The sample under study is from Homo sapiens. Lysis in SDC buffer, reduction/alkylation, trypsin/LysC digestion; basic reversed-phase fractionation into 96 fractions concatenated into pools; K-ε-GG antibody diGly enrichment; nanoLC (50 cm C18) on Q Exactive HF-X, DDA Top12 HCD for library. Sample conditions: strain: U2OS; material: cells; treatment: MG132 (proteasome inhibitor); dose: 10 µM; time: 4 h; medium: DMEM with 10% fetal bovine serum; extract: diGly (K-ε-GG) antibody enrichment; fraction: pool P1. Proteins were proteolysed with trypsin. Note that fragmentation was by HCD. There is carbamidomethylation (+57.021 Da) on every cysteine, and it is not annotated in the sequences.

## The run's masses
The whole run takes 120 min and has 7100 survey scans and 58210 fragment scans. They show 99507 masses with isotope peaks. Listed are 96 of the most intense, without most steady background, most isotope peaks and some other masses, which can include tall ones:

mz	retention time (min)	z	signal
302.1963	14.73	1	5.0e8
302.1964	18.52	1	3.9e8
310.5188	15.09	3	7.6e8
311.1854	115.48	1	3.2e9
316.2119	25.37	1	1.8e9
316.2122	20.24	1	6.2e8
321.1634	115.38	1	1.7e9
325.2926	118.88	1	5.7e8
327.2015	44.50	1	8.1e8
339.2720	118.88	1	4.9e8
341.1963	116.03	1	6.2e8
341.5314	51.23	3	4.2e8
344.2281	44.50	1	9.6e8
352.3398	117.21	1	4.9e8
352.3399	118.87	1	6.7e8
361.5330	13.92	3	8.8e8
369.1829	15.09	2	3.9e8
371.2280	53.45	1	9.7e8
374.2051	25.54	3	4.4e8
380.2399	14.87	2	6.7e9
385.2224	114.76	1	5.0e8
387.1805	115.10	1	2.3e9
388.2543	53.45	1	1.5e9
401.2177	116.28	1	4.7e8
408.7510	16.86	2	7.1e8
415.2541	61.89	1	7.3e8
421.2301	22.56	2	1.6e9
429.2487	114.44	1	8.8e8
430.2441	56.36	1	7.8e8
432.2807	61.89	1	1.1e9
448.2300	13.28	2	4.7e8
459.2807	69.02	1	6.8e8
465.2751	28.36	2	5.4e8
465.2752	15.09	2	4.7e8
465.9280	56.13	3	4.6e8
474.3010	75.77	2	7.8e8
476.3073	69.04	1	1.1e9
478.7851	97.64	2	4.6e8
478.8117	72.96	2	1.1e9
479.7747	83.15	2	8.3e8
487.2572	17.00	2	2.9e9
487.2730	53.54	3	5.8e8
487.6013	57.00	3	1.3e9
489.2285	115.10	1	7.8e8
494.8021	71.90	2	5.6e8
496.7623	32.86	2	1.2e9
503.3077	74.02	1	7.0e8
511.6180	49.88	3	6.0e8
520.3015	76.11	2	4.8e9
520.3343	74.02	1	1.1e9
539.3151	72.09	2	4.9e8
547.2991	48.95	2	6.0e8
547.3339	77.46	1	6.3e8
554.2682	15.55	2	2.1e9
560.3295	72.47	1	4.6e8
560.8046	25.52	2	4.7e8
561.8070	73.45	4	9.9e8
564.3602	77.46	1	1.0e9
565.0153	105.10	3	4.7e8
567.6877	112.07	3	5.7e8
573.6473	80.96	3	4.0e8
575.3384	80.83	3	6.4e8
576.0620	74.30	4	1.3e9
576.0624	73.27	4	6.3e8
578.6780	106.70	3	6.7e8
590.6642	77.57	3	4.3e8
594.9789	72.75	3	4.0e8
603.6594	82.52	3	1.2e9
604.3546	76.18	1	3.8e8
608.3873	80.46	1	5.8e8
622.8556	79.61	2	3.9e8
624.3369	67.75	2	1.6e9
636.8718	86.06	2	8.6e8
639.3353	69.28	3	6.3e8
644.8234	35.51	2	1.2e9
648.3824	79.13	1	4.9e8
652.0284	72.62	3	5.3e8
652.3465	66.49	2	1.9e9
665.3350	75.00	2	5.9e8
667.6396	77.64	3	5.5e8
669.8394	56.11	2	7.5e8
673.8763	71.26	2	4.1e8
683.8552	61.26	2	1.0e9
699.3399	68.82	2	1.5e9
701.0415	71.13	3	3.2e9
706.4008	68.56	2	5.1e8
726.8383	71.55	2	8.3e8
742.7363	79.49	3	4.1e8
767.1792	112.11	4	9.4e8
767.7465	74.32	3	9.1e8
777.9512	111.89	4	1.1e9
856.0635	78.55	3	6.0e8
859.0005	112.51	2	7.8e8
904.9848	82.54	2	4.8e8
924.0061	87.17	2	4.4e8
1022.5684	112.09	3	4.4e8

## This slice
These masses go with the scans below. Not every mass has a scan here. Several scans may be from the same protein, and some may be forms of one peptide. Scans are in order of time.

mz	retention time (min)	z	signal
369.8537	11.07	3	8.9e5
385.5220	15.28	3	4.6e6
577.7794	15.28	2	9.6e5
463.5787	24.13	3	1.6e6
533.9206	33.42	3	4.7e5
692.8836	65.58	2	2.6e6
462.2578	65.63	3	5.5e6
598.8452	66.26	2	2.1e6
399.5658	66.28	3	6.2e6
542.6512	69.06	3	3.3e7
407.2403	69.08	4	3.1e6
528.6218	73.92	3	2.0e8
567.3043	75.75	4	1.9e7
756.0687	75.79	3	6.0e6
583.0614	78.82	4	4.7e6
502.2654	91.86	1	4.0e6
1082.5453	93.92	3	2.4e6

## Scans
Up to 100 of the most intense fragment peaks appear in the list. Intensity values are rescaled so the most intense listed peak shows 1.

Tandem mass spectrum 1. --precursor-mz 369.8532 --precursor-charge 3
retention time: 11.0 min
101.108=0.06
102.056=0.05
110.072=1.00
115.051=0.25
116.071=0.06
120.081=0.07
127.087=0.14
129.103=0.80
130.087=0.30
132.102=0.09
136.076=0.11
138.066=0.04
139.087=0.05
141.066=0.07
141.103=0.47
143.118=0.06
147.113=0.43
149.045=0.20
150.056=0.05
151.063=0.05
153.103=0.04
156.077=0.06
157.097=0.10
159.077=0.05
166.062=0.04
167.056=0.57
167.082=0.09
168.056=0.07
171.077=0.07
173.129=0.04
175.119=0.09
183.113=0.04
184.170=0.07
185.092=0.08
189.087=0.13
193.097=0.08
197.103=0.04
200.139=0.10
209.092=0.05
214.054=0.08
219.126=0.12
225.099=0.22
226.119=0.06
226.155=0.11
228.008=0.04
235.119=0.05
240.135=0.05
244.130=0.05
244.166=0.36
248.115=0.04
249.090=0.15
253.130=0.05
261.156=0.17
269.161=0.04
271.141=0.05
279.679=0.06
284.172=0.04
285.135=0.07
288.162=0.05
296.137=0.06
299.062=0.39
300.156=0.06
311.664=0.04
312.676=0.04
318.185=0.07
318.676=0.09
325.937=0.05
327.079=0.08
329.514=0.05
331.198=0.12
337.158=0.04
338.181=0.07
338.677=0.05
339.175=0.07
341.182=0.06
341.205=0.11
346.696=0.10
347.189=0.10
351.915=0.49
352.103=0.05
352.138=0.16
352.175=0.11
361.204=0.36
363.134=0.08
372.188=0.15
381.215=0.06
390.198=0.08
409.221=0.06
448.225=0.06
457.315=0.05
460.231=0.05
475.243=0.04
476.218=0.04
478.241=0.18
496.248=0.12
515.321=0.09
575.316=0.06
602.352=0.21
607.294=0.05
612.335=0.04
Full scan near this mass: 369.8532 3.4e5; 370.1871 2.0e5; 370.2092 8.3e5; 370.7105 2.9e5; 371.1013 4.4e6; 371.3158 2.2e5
Leading candidate: TM(ox)NIK(gg)ENK
P(correct): 90%
Lower-ranked matches: none found
Fragment ions:
K immonium 101.108
E immonium 102.056
y1-18 129.103
y1-17 130.087
y1 147.113
b2-64 185.092
y2-17 244.130
b2 249.090
y2 261.156
b3 363.134
y3-18 372.188
y3 390.198
a4 448.225
b4 476.218
Probable second peptide in the scan: HSAISPK (2+, m/z 370.21): b2 225.099, y2 244.166, b3 296.137, y3 331.198, b4 409.221, b5 496.248, y5 515.321, y6 602.352

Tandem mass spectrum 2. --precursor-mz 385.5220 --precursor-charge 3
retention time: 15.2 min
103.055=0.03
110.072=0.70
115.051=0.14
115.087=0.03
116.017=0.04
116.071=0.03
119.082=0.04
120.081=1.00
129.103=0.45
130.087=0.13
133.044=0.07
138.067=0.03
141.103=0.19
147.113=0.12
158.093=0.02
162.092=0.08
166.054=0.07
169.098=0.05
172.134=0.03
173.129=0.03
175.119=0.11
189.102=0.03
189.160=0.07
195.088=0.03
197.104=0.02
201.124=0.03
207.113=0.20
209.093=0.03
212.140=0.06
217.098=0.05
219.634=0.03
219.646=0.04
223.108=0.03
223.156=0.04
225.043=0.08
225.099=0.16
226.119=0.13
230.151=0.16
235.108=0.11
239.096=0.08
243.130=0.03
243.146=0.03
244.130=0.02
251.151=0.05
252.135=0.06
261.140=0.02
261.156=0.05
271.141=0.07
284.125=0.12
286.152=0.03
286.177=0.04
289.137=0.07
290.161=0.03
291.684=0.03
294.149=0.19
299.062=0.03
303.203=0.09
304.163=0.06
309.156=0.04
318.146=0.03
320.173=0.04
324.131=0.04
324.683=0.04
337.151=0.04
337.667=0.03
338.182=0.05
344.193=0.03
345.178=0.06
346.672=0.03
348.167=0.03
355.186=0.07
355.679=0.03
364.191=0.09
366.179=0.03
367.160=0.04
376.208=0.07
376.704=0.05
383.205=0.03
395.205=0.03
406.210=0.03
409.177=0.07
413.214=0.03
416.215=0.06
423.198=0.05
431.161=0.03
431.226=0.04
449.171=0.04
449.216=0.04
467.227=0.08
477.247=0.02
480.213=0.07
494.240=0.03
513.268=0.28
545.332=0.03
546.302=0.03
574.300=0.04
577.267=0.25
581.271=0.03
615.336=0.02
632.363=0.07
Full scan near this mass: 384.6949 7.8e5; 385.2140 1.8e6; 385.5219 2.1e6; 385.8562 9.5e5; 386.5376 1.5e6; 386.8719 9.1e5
Leading candidate: FSTK(gg)PADM(ox)K
P(correct): 90%
Lower-ranked matches: none found
Fragment ions:
F immonium 120.081
y1-18 129.103
y1-17 130.087
y1 147.113
a2 207.113
b2-18 217.098
y2-64 230.151
b2 235.108
PAD internal 284.125
y5^2+ 289.137
y2 294.149
b3-18 318.146
y3-64 345.178
prec-64^3+ 364.191
y3 409.177
STK(gg)-18 internal 413.214
y4-64 416.215
PADM(ox) internal 431.161
STK(gg) internal 431.226
y4 480.213
y5-64 513.268
y5 577.267

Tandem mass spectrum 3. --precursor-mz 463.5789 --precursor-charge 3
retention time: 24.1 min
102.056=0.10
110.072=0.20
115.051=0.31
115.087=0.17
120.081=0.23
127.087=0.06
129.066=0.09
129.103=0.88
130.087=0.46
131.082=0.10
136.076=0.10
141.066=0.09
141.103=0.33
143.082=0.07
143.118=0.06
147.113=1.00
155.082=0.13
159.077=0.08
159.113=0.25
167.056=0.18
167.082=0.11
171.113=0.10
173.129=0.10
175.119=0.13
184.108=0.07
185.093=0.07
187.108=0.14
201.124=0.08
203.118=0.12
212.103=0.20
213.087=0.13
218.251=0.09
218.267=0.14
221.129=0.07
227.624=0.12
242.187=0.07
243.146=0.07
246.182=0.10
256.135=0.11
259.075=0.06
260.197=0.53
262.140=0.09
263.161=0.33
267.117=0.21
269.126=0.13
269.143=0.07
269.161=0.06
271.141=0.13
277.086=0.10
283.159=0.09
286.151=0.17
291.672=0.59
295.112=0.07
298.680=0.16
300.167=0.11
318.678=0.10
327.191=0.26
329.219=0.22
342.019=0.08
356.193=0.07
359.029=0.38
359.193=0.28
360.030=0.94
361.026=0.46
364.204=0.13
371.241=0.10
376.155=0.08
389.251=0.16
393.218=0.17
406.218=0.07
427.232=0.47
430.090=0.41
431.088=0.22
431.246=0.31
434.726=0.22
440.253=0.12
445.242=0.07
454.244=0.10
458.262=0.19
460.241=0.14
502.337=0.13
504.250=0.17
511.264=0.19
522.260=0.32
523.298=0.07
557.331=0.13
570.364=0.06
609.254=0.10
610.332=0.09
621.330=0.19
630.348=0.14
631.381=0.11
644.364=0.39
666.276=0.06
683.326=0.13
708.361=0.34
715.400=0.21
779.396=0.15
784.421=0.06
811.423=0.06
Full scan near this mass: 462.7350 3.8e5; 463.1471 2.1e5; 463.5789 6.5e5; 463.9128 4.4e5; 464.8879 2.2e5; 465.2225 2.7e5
Leading candidate: PNGK(gg)VASVEM(ox)VK
P(correct): 99%
Lower-ranked matches: none found
Fragment ions:
E immonium 102.056
y1-18 129.103
y1-17 130.087
y1 147.113
a2 184.108
b2 212.103
y2 246.182
b4^2+ 256.135
b3 269.126
y3-64 329.219
y3 393.218
y4-64 458.262
y4-18 504.250
b4 511.264
y4 522.260
y5-64 557.331
b5 610.332
y5 621.330
y6-64 644.364
y6 708.361
y7-64 715.400
y7 779.396

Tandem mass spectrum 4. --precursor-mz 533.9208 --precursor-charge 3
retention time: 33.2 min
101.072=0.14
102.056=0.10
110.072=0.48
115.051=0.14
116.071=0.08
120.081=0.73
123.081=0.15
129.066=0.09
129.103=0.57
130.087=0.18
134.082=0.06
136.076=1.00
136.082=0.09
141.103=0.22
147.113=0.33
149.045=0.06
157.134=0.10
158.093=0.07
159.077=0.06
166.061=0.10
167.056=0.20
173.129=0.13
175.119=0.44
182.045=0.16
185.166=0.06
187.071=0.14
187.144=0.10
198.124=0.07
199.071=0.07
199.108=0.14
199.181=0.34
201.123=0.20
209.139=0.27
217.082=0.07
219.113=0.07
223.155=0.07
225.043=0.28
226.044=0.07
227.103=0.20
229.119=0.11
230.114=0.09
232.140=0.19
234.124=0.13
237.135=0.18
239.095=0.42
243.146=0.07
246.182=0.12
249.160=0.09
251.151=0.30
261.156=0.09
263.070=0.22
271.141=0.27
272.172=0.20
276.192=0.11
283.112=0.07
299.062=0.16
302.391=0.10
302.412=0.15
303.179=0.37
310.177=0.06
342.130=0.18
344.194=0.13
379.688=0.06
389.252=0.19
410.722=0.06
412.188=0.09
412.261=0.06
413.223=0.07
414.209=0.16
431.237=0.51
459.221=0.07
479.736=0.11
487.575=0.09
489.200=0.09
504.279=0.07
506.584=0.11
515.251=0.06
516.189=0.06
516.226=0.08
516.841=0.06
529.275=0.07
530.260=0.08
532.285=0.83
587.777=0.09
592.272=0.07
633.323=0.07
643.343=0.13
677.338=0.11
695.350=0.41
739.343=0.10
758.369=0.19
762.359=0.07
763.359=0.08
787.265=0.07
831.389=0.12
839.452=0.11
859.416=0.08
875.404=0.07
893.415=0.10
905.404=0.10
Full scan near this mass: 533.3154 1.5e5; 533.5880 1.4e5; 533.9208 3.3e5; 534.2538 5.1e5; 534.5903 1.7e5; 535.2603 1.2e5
Leading candidate: TK(gg)DAIDM(ox)YTQAGR
P(correct): 99%
Lower-ranked matches: none found
Fragment ions:
Q immonium 101.072
Y immonium 136.076
y1-17 158.093
y1 175.119
b3^2+ 230.114
y2 232.140
y3 303.179
b2 344.194
b6^2+ 379.688
y4-17 414.209
y4 431.237
b3 459.221
b4 530.260
y5 532.285
b5 643.343
y6-18 677.338
y6 695.350
b6 758.369
y8-64 893.415
b7 905.404

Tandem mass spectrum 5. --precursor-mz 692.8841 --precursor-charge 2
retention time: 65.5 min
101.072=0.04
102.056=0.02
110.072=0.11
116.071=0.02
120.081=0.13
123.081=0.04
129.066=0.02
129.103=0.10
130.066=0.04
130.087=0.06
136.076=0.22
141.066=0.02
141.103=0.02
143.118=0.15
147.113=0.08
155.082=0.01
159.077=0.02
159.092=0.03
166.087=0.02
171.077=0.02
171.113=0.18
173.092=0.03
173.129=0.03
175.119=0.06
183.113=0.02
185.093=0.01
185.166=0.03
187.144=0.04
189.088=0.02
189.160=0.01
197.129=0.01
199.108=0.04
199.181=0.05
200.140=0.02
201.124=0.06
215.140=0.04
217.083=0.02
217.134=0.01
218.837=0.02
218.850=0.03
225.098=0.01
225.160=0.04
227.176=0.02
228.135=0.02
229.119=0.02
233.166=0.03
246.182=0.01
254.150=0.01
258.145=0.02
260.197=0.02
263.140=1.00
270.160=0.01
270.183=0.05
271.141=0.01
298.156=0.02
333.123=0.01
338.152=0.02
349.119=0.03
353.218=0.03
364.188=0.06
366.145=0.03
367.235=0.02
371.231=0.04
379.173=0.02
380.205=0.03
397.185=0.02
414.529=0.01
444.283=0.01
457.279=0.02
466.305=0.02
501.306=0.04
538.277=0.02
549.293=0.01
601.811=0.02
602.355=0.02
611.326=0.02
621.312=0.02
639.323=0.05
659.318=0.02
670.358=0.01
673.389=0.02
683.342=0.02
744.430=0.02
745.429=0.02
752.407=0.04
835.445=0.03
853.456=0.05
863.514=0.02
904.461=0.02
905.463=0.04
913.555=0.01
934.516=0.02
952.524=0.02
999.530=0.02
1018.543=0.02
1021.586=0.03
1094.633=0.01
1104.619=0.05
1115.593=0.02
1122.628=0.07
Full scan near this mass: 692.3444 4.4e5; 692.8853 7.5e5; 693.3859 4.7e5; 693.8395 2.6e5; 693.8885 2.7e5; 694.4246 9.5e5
Leading candidate: GLVTLK(gg)HSATPF
P(correct): 99%
Lower-ranked matches: none found
Fragment ions:
H immonium 110.072
F immonium 120.081
SA-18 internal 141.066
a2 143.118
AT-18 internal 155.082
SA internal 159.077
y1 166.087
b2 171.113
AT internal 173.092
VT-28 internal 173.129
VT-18 internal 183.113
TL-28 internal 187.144
TL-18 internal 197.129
TP internal 199.108
VT internal 201.124
TL internal 215.140
HS internal 225.098
y2 263.140
b3 270.183
b4-18 353.218
y3 364.188
b4 371.231
K(gg)H internal 380.205
HSAT internal 397.185
TLK(gg) internal 457.279
b5-18 466.305
K(gg)HSA internal 538.277
y9-18^2+ 549.293
y6 659.318
b7 863.514
b9 1021.586
a10 1094.633
b10-18 1104.619
y9 1115.593
b10 1122.628

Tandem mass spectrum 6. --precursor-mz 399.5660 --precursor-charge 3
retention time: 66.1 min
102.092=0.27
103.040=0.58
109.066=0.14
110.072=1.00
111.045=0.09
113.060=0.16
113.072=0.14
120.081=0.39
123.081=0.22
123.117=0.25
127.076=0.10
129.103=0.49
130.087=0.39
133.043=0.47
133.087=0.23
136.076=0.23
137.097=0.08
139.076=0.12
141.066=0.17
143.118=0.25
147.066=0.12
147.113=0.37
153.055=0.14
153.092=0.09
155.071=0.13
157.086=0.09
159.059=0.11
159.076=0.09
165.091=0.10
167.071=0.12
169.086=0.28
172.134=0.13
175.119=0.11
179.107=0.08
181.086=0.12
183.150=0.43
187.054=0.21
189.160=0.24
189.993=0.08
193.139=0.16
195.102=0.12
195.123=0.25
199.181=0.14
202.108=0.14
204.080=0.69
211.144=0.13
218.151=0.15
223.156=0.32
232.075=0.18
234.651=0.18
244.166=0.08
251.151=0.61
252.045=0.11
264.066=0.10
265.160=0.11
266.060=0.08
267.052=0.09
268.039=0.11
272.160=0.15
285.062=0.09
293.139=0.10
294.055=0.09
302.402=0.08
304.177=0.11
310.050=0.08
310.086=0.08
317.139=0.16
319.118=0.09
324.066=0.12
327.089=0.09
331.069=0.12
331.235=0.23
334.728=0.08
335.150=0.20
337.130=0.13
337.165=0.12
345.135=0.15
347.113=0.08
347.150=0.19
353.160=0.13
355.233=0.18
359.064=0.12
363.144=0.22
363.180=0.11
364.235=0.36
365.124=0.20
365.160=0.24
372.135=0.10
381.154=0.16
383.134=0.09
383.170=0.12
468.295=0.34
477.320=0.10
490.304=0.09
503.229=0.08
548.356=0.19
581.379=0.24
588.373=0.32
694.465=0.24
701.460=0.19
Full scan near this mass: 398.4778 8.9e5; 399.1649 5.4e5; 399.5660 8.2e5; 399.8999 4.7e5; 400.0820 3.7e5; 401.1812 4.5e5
Leading candidate: CATGILIHLAK
P(correct): 99%
Lower-ranked matches: none found
Fragment ions:
H immonium 110.072
y1-18 129.103
y1-17 130.087
a1 133.043
y1 147.113
a2 204.080
y2 218.151
b2 232.075
y4^2+ 234.651
TGI internal 272.160
y3 331.235
LIH internal 364.235
b4-18 372.135
y4 468.295
ILIH internal 477.320
b5 503.229
y5 581.379
y6 694.465

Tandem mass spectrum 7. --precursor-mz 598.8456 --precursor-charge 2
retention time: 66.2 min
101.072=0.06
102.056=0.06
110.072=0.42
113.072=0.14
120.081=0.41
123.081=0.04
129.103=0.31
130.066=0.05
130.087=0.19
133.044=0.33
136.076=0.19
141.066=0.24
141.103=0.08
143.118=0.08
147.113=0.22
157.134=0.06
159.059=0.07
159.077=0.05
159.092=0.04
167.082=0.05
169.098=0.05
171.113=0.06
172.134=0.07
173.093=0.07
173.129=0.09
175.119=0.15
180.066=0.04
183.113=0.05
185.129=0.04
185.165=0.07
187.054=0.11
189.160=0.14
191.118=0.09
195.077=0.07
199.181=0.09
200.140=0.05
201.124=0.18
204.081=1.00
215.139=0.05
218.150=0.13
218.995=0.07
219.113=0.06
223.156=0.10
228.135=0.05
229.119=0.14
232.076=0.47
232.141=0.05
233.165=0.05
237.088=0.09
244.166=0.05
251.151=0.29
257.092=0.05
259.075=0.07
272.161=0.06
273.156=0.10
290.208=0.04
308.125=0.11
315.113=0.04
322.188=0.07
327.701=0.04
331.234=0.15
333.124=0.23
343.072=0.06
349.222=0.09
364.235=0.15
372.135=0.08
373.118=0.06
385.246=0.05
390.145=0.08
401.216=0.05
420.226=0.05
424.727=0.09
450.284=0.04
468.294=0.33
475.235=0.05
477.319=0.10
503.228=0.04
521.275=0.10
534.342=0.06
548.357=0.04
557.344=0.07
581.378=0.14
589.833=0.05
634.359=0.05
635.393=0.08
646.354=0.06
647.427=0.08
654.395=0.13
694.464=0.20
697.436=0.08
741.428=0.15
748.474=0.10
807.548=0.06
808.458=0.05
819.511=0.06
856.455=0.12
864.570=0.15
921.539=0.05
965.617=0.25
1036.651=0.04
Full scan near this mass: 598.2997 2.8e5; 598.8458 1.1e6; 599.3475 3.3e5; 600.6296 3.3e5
Same neutral mass as scan 6, at another charge and at about the same time. The peaks in common include scan 6's b2, b5, y1, y2, y3, y4, y5 and y6.
Leading candidate: CATGILIHLAK
P(correct): 99%
Lower-ranked matches: none found
Fragment ions:
H immonium 110.072
y1-18 129.103
y1-17 130.087
a1 133.044
TG-18 internal 141.066
GI-28 internal 143.118
y1 147.113
LA-28 internal 157.134
TG internal 159.077
GI internal 171.113
AT internal 173.093
LA internal 185.129
y2-18 200.140
y2-17 201.124
a2 204.081
y2 218.150
IH-28 internal 223.156
b2 232.076
IH internal 251.151
TGI internal 272.161
b3-18 315.113
HLA internal 322.188
y3 331.234
b3 333.124
LIH internal 364.235
b4-18 372.135
TGIL internal 385.246
b4 390.145
b8-18^2+ 424.727
y4-18 450.284
y4 468.294
a5 475.235
ILIH internal 477.319
b5 503.228
y5 581.378
y6 694.464
y7 807.548
y8 864.570
y9 965.617
y10 1036.651

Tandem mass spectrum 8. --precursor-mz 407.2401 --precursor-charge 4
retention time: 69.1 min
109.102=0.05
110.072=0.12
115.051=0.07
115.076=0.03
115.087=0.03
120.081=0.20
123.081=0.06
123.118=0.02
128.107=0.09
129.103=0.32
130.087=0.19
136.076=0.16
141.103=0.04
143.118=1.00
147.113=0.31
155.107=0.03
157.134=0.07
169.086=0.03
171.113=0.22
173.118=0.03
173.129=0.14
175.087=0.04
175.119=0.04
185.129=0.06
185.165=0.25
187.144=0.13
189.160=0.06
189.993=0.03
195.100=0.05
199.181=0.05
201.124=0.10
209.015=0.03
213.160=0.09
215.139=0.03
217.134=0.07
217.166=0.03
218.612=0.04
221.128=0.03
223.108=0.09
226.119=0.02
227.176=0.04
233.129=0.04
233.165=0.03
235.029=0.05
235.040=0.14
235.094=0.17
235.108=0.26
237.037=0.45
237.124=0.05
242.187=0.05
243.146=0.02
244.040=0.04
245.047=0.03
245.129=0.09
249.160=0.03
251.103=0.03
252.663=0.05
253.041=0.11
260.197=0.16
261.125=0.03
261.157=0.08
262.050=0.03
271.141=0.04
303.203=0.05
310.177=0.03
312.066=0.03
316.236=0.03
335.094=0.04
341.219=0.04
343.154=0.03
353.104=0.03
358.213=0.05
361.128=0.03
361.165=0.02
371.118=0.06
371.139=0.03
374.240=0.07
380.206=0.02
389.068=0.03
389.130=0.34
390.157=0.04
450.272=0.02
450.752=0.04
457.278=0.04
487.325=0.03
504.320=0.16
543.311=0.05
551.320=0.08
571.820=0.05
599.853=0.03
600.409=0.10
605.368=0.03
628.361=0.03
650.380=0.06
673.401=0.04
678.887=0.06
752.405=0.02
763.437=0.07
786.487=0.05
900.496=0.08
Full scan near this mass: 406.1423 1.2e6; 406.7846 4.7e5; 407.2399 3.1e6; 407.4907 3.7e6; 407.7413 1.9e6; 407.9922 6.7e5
Compared with scan 5, the neutral mass is about 241.18 Da heavier. The peaks in common include that scan's b2. Moved by the same mass: scan 5's y2 to 504.320 (y4 here), y3 to 605.368 (y5 here), y6 to 900.496 (y8 here).
Leading candidate: GLVTLK(gg)HSATPFLK
P(correct): 99%
Lower-ranked matches: none found
Fragment ions:
H immonium 110.072
F immonium 120.081
y1-18 129.103
y1-17 130.087
a2 143.118
y1 147.113
b2 171.113
a3 242.187
y4^2+ 252.663
y2 260.197
PFL internal 358.213
y8^2+ 450.752
TLK(gg) internal 457.278
y4 504.320
y9^2+ 571.820
y5 605.368
y10^2+ 628.361
y11^2+ 678.887
y7 763.437
y8 900.496

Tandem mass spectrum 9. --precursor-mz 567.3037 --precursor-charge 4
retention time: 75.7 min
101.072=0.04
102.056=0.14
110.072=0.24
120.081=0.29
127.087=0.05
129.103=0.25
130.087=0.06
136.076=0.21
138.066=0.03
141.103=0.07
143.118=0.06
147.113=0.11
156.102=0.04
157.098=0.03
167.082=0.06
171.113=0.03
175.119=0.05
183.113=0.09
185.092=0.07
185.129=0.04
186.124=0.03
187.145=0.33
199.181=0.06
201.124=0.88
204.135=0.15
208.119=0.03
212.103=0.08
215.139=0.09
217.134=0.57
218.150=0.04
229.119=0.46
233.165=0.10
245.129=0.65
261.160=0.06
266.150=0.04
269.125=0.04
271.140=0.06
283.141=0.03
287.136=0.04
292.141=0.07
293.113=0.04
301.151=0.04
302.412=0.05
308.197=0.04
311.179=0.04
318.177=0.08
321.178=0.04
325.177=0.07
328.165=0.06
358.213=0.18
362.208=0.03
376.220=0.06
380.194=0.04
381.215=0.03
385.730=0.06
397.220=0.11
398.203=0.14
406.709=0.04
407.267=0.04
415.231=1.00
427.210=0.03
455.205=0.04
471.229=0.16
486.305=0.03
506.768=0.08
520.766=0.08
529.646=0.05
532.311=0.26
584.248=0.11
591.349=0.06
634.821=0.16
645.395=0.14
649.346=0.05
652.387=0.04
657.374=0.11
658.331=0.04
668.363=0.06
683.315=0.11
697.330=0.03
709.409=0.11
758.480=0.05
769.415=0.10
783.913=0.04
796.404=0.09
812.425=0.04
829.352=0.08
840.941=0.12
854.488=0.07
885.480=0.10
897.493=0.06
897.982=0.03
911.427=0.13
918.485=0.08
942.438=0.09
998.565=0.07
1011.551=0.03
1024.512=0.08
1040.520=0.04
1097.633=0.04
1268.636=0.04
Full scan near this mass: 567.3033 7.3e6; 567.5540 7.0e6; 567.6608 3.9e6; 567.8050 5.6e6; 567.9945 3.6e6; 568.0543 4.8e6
Leading candidate: VEPFLPGHYEVLDLK(gg)PNGK
P(correct): 99%
Lower-ranked matches: none found
Fragment ions:
E immonium 102.056
H immonium 110.072
F immonium 120.081
y1-18 129.103
y1-17 130.087
Y immonium 136.076
y1 147.113
y2-18 186.124
a2 201.124
y2 204.135
y4^2+ 208.119
PN internal 212.103
PF-28 internal 217.134
b2 229.119
FL-28 internal 233.165
PF internal 245.129
FL internal 261.160
PNG internal 269.125
PGH internal 292.141
YE internal 293.113
y3-17 301.151
y3 318.177
PFL internal 358.213
y6^2+ 385.730
y4-18 397.220
y4-17 398.203
y4 415.231
PGHY internal 455.205
b9^2+ 520.766
PGHYE internal 584.248
b11^2+ 634.821
PFLPGH internal 649.346
y5 657.374
PGHYEV internal 683.315
y14^2+ 840.941
y7 885.480
y8 998.565
b9 1040.520
y9 1097.633
b11 1268.636

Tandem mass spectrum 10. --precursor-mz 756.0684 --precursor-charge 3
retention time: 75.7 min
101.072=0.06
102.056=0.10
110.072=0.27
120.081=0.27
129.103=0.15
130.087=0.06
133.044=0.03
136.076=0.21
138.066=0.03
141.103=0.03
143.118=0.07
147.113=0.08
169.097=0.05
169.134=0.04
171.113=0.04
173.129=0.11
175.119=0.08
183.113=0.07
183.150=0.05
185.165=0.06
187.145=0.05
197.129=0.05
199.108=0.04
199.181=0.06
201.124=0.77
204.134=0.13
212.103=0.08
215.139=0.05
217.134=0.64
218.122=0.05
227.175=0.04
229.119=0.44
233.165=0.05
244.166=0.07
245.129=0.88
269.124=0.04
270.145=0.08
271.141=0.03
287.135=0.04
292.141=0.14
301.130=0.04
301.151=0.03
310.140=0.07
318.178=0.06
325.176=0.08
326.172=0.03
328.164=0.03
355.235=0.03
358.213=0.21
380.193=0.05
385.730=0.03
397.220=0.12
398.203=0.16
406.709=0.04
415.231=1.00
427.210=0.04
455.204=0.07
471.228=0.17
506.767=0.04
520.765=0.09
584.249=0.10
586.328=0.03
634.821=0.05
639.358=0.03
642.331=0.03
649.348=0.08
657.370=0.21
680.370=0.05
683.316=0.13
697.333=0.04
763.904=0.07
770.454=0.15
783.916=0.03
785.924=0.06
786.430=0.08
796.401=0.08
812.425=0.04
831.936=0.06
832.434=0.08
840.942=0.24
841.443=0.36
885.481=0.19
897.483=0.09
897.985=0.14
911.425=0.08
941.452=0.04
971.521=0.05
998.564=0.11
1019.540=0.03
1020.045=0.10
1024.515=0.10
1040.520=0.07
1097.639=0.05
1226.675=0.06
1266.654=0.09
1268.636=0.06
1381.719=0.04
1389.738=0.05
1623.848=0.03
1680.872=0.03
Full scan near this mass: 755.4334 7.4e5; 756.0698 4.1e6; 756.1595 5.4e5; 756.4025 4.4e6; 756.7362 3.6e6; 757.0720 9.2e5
The same neutral mass as scan 9, at another charge and at about the same time. Recurring here: scan 9's y3, y4, y5, y6^2+, y7, y8, y9 and y14^2+.
Leading candidate: VEPFLPGHYEVLDLK(gg)PNGK
P(correct): 99%
Lower-ranked matches: none found
Fragment ions:
E immonium 102.056
H immonium 110.072
F immonium 120.081
y1-18 129.103
y1-17 130.087
Y immonium 136.076
y1 147.113
a2 201.124
y2 204.134
PN internal 212.103
PF-28 internal 217.134
b2 229.119
PF internal 245.129
PNG internal 269.124
PGH internal 292.141
HY internal 301.130
y3-17 301.151
y3 318.178
b3 326.172
PFL internal 358.213
y6^2+ 385.730
y4-18 397.220
y4-17 398.203
y4 415.231
PGHY internal 455.204
b9^2+ 520.765
PGHYE internal 584.249
b5 586.328
b11^2+ 634.821
PFLPGH internal 649.348
y5 657.370
PGHYEV internal 683.316
y12^2+ 763.904
y6 770.454
y14-18^2+ 831.936
y14-17^2+ 832.434
y14^2+ 840.942
y14^2+ 13C 841.443
y7 885.481
y15^2+ 897.483
y15^2+ 13C 897.985
y8 998.564
y17^2+ 1019.540
b9 1040.520
y9 1097.639
y10 1226.675
b11 1268.636
b12 1381.719
y11 1389.738
y14 1680.872

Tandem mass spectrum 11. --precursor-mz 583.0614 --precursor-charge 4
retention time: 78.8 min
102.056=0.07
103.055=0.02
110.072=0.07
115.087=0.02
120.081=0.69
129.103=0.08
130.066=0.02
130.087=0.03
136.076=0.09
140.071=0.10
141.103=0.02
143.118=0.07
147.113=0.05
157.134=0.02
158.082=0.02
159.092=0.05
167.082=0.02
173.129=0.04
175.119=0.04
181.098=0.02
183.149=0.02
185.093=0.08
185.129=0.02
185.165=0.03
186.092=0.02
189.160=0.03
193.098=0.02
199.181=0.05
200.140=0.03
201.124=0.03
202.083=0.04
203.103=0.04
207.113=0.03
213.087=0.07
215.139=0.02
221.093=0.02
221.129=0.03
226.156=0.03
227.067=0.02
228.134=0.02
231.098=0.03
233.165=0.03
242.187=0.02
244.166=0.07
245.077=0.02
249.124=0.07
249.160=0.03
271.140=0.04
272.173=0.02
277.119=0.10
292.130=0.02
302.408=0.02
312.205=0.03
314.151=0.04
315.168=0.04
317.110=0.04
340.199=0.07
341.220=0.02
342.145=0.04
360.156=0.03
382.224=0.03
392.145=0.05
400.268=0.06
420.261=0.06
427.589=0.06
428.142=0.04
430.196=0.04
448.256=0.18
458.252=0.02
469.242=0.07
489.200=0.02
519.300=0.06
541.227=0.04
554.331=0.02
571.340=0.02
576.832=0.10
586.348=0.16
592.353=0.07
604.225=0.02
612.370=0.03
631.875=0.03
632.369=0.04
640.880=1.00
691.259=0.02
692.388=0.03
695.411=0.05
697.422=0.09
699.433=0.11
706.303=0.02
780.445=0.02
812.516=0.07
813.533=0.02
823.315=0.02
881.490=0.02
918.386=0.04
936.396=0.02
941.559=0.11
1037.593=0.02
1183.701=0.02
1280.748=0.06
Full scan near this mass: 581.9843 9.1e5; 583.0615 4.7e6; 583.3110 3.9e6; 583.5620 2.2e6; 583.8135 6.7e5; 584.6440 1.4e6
Leading candidate: ETFEDSNLIPK(gg)EILWRPK
P(correct): 99%
Lower-ranked matches: none found
Fragment ions:
a1 102.056
F immonium 120.081
y1-18 129.103
y1-17 130.087
y1 147.113
W immonium 159.092
NL-28 internal 200.140
SN internal 202.083
a2 203.103
b2-18 213.087
TF-28 internal 221.129
y2-18 226.156
ED-18 internal 227.067
NL internal 228.134
b2 231.098
y2 244.166
ED internal 245.077
TF internal 249.124
FE internal 277.119
PK(gg)-28 internal 312.205
SNL internal 315.168
DSN internal 317.110
PK(gg) internal 340.199
NLI internal 341.220
b3-18 360.156
FED internal 392.145
y3 400.268
y9^3+ 427.589
DSNL internal 430.196
PK(gg)E internal 469.242
b4-18 489.200
y4 586.348
y8^2+ 592.353
b5-18 604.225
y9-18^2+ 631.875
y9-17^2+ 632.369
y9^2+ 640.880
b6-18 691.259
PK(gg)EIL internal 695.411
y10^2+ 697.422
y5 699.433
y6 812.516
b7 823.315
PK(gg)EILW internal 881.490
b8-18 918.386
b8 936.396
y7 941.559
y8 1183.701
y9 1280.748

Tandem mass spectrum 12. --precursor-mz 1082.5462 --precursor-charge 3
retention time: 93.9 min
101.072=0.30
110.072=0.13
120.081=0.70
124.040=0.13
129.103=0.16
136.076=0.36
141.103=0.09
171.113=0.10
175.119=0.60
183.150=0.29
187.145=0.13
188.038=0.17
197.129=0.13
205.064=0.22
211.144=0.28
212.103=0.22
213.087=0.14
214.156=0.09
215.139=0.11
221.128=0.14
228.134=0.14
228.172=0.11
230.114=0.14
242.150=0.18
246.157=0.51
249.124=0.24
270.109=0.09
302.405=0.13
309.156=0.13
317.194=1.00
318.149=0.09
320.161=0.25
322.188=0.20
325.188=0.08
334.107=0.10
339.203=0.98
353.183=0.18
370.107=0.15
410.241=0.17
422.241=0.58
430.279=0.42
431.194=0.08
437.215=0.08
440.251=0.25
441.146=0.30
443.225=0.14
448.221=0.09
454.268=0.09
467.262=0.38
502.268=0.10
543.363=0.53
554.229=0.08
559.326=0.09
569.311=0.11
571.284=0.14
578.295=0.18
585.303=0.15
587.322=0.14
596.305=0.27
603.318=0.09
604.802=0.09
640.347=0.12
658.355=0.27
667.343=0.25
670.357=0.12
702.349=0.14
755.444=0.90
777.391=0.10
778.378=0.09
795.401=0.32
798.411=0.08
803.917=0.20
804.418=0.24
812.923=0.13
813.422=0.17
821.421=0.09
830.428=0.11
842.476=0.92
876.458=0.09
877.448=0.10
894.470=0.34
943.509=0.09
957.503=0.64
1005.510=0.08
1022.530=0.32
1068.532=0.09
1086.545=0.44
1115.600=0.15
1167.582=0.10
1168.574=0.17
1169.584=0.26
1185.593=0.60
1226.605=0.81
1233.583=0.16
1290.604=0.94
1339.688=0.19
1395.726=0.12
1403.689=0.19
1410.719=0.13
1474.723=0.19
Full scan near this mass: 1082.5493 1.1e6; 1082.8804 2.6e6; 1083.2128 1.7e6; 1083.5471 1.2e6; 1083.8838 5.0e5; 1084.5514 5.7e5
Leading candidate: (pyro)-QLK(gg)EAQVQYPLQTFAIGM(ox)EDSPDLLAAR
P(correct): 99%
Lower-ranked matches: none found
Fragment ions:
Q immonium 101.072
F immonium 120.081
Y immonium 136.076
IG internal 171.113
y1 175.119
PL-28 internal 183.150
a2 197.129
GM(ox) internal 205.064
PL internal 211.144
QT-18 internal 212.103
PD internal 213.087
LQ-28 internal 214.156
TF-28 internal 221.128
QV internal 228.134
QT internal 230.114
LQ internal 242.150
y2 246.157
TF internal 249.124
y3 317.194
IGM(ox) internal 318.149
TFA internal 320.161
GM(ox)E internal 334.107
PLQ internal 339.203
y4 430.279
PLQT internal 440.251
K(gg)EA internal 443.225
QTFA internal 448.221
b3 467.262
QYPL internal 502.268
y5 543.363
K(gg)EAQ internal 571.284
b4-18 578.295
PLQTF internal 587.322
b4 596.305
PLQTFA internal 658.355
b5 667.343
y13^2+ 702.349
y7 755.444
b6-18 777.391
b6-17 778.378
b6 795.401
b13-18^2+ 803.917
b13-18^2+ 13C 804.418
b13^2+ 812.923
b13^2+ 13C 813.422
y8 842.476
b7-18 876.458
b7-17 877.448
b7 894.470
y9 957.503
b8-17 1005.510
b8 1022.530
y10-18 1068.532
y10 1086.545
b9-18 1167.582
b9-17 1168.574
y11-64 1169.584
b9 1185.593
y12-64 1226.605
y11 1233.583
y12 1290.604
y13-64 1339.688
b11 1395.726
y13 1403.689
y14-64 1410.719
y14 1474.723

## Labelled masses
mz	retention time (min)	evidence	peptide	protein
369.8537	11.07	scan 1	TM(ox)NIK(gg)ENK	CDCA7L
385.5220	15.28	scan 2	FSTK(gg)PADM(ox)K	IFT172
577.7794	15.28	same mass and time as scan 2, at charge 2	FSTK(gg)PADM(ox)K	IFT172
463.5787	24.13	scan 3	PNGK(gg)VASVEM(ox)VK	ASNS
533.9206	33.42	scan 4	TK(gg)DAIDM(ox)YTQAGR	IFT172
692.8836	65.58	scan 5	GLVTLK(gg)HSATPF	ASNS
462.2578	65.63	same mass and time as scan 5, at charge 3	GLVTLK(gg)HSATPF	ASNS
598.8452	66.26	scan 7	CATGILIHLAK	CDCA7L
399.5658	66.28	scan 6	CATGILIHLAK	CDCA7L
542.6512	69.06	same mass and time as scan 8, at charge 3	GLVTLK(gg)HSATPFLK	ASNS
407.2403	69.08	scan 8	GLVTLK(gg)HSATPFLK	ASNS
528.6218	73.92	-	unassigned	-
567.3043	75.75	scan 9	VEPFLPGHYEVLDLK(gg)PNGK	ASNS
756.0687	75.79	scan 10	VEPFLPGHYEVLDLK(gg)PNGK	ASNS
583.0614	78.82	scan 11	ETFEDSNLIPK(gg)EILWRPK	ASNS
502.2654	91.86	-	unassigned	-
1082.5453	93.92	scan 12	(pyro)-QLK(gg)EAQVQYPLQTFAIGM(ox)EDSPDLLAAR	ASNS

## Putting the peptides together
- Scans 1, 6 and 7: 2 peptides of Cell division cycle-associated 7-like protein (CDCA7L, Q96GN5). These scans cover residues 218-225 and 422-432 of its 454 residues.
- Scans 2 and 4: 2 peptides of Intraflagellar transport protein 172 homolog (IFT172, Q9UG01). These scans cover residues 53-61 and 941-953 of its 1749 residues.
- Scans 3, 5, 8, 9, 10, 11 and 12: 6 peptides of Asparagine synthetase [glutamine-hydrolyzing] (ASNS, P08243). These scans cover residues 163-203, 273-300 and 450-467 of its 561 residues.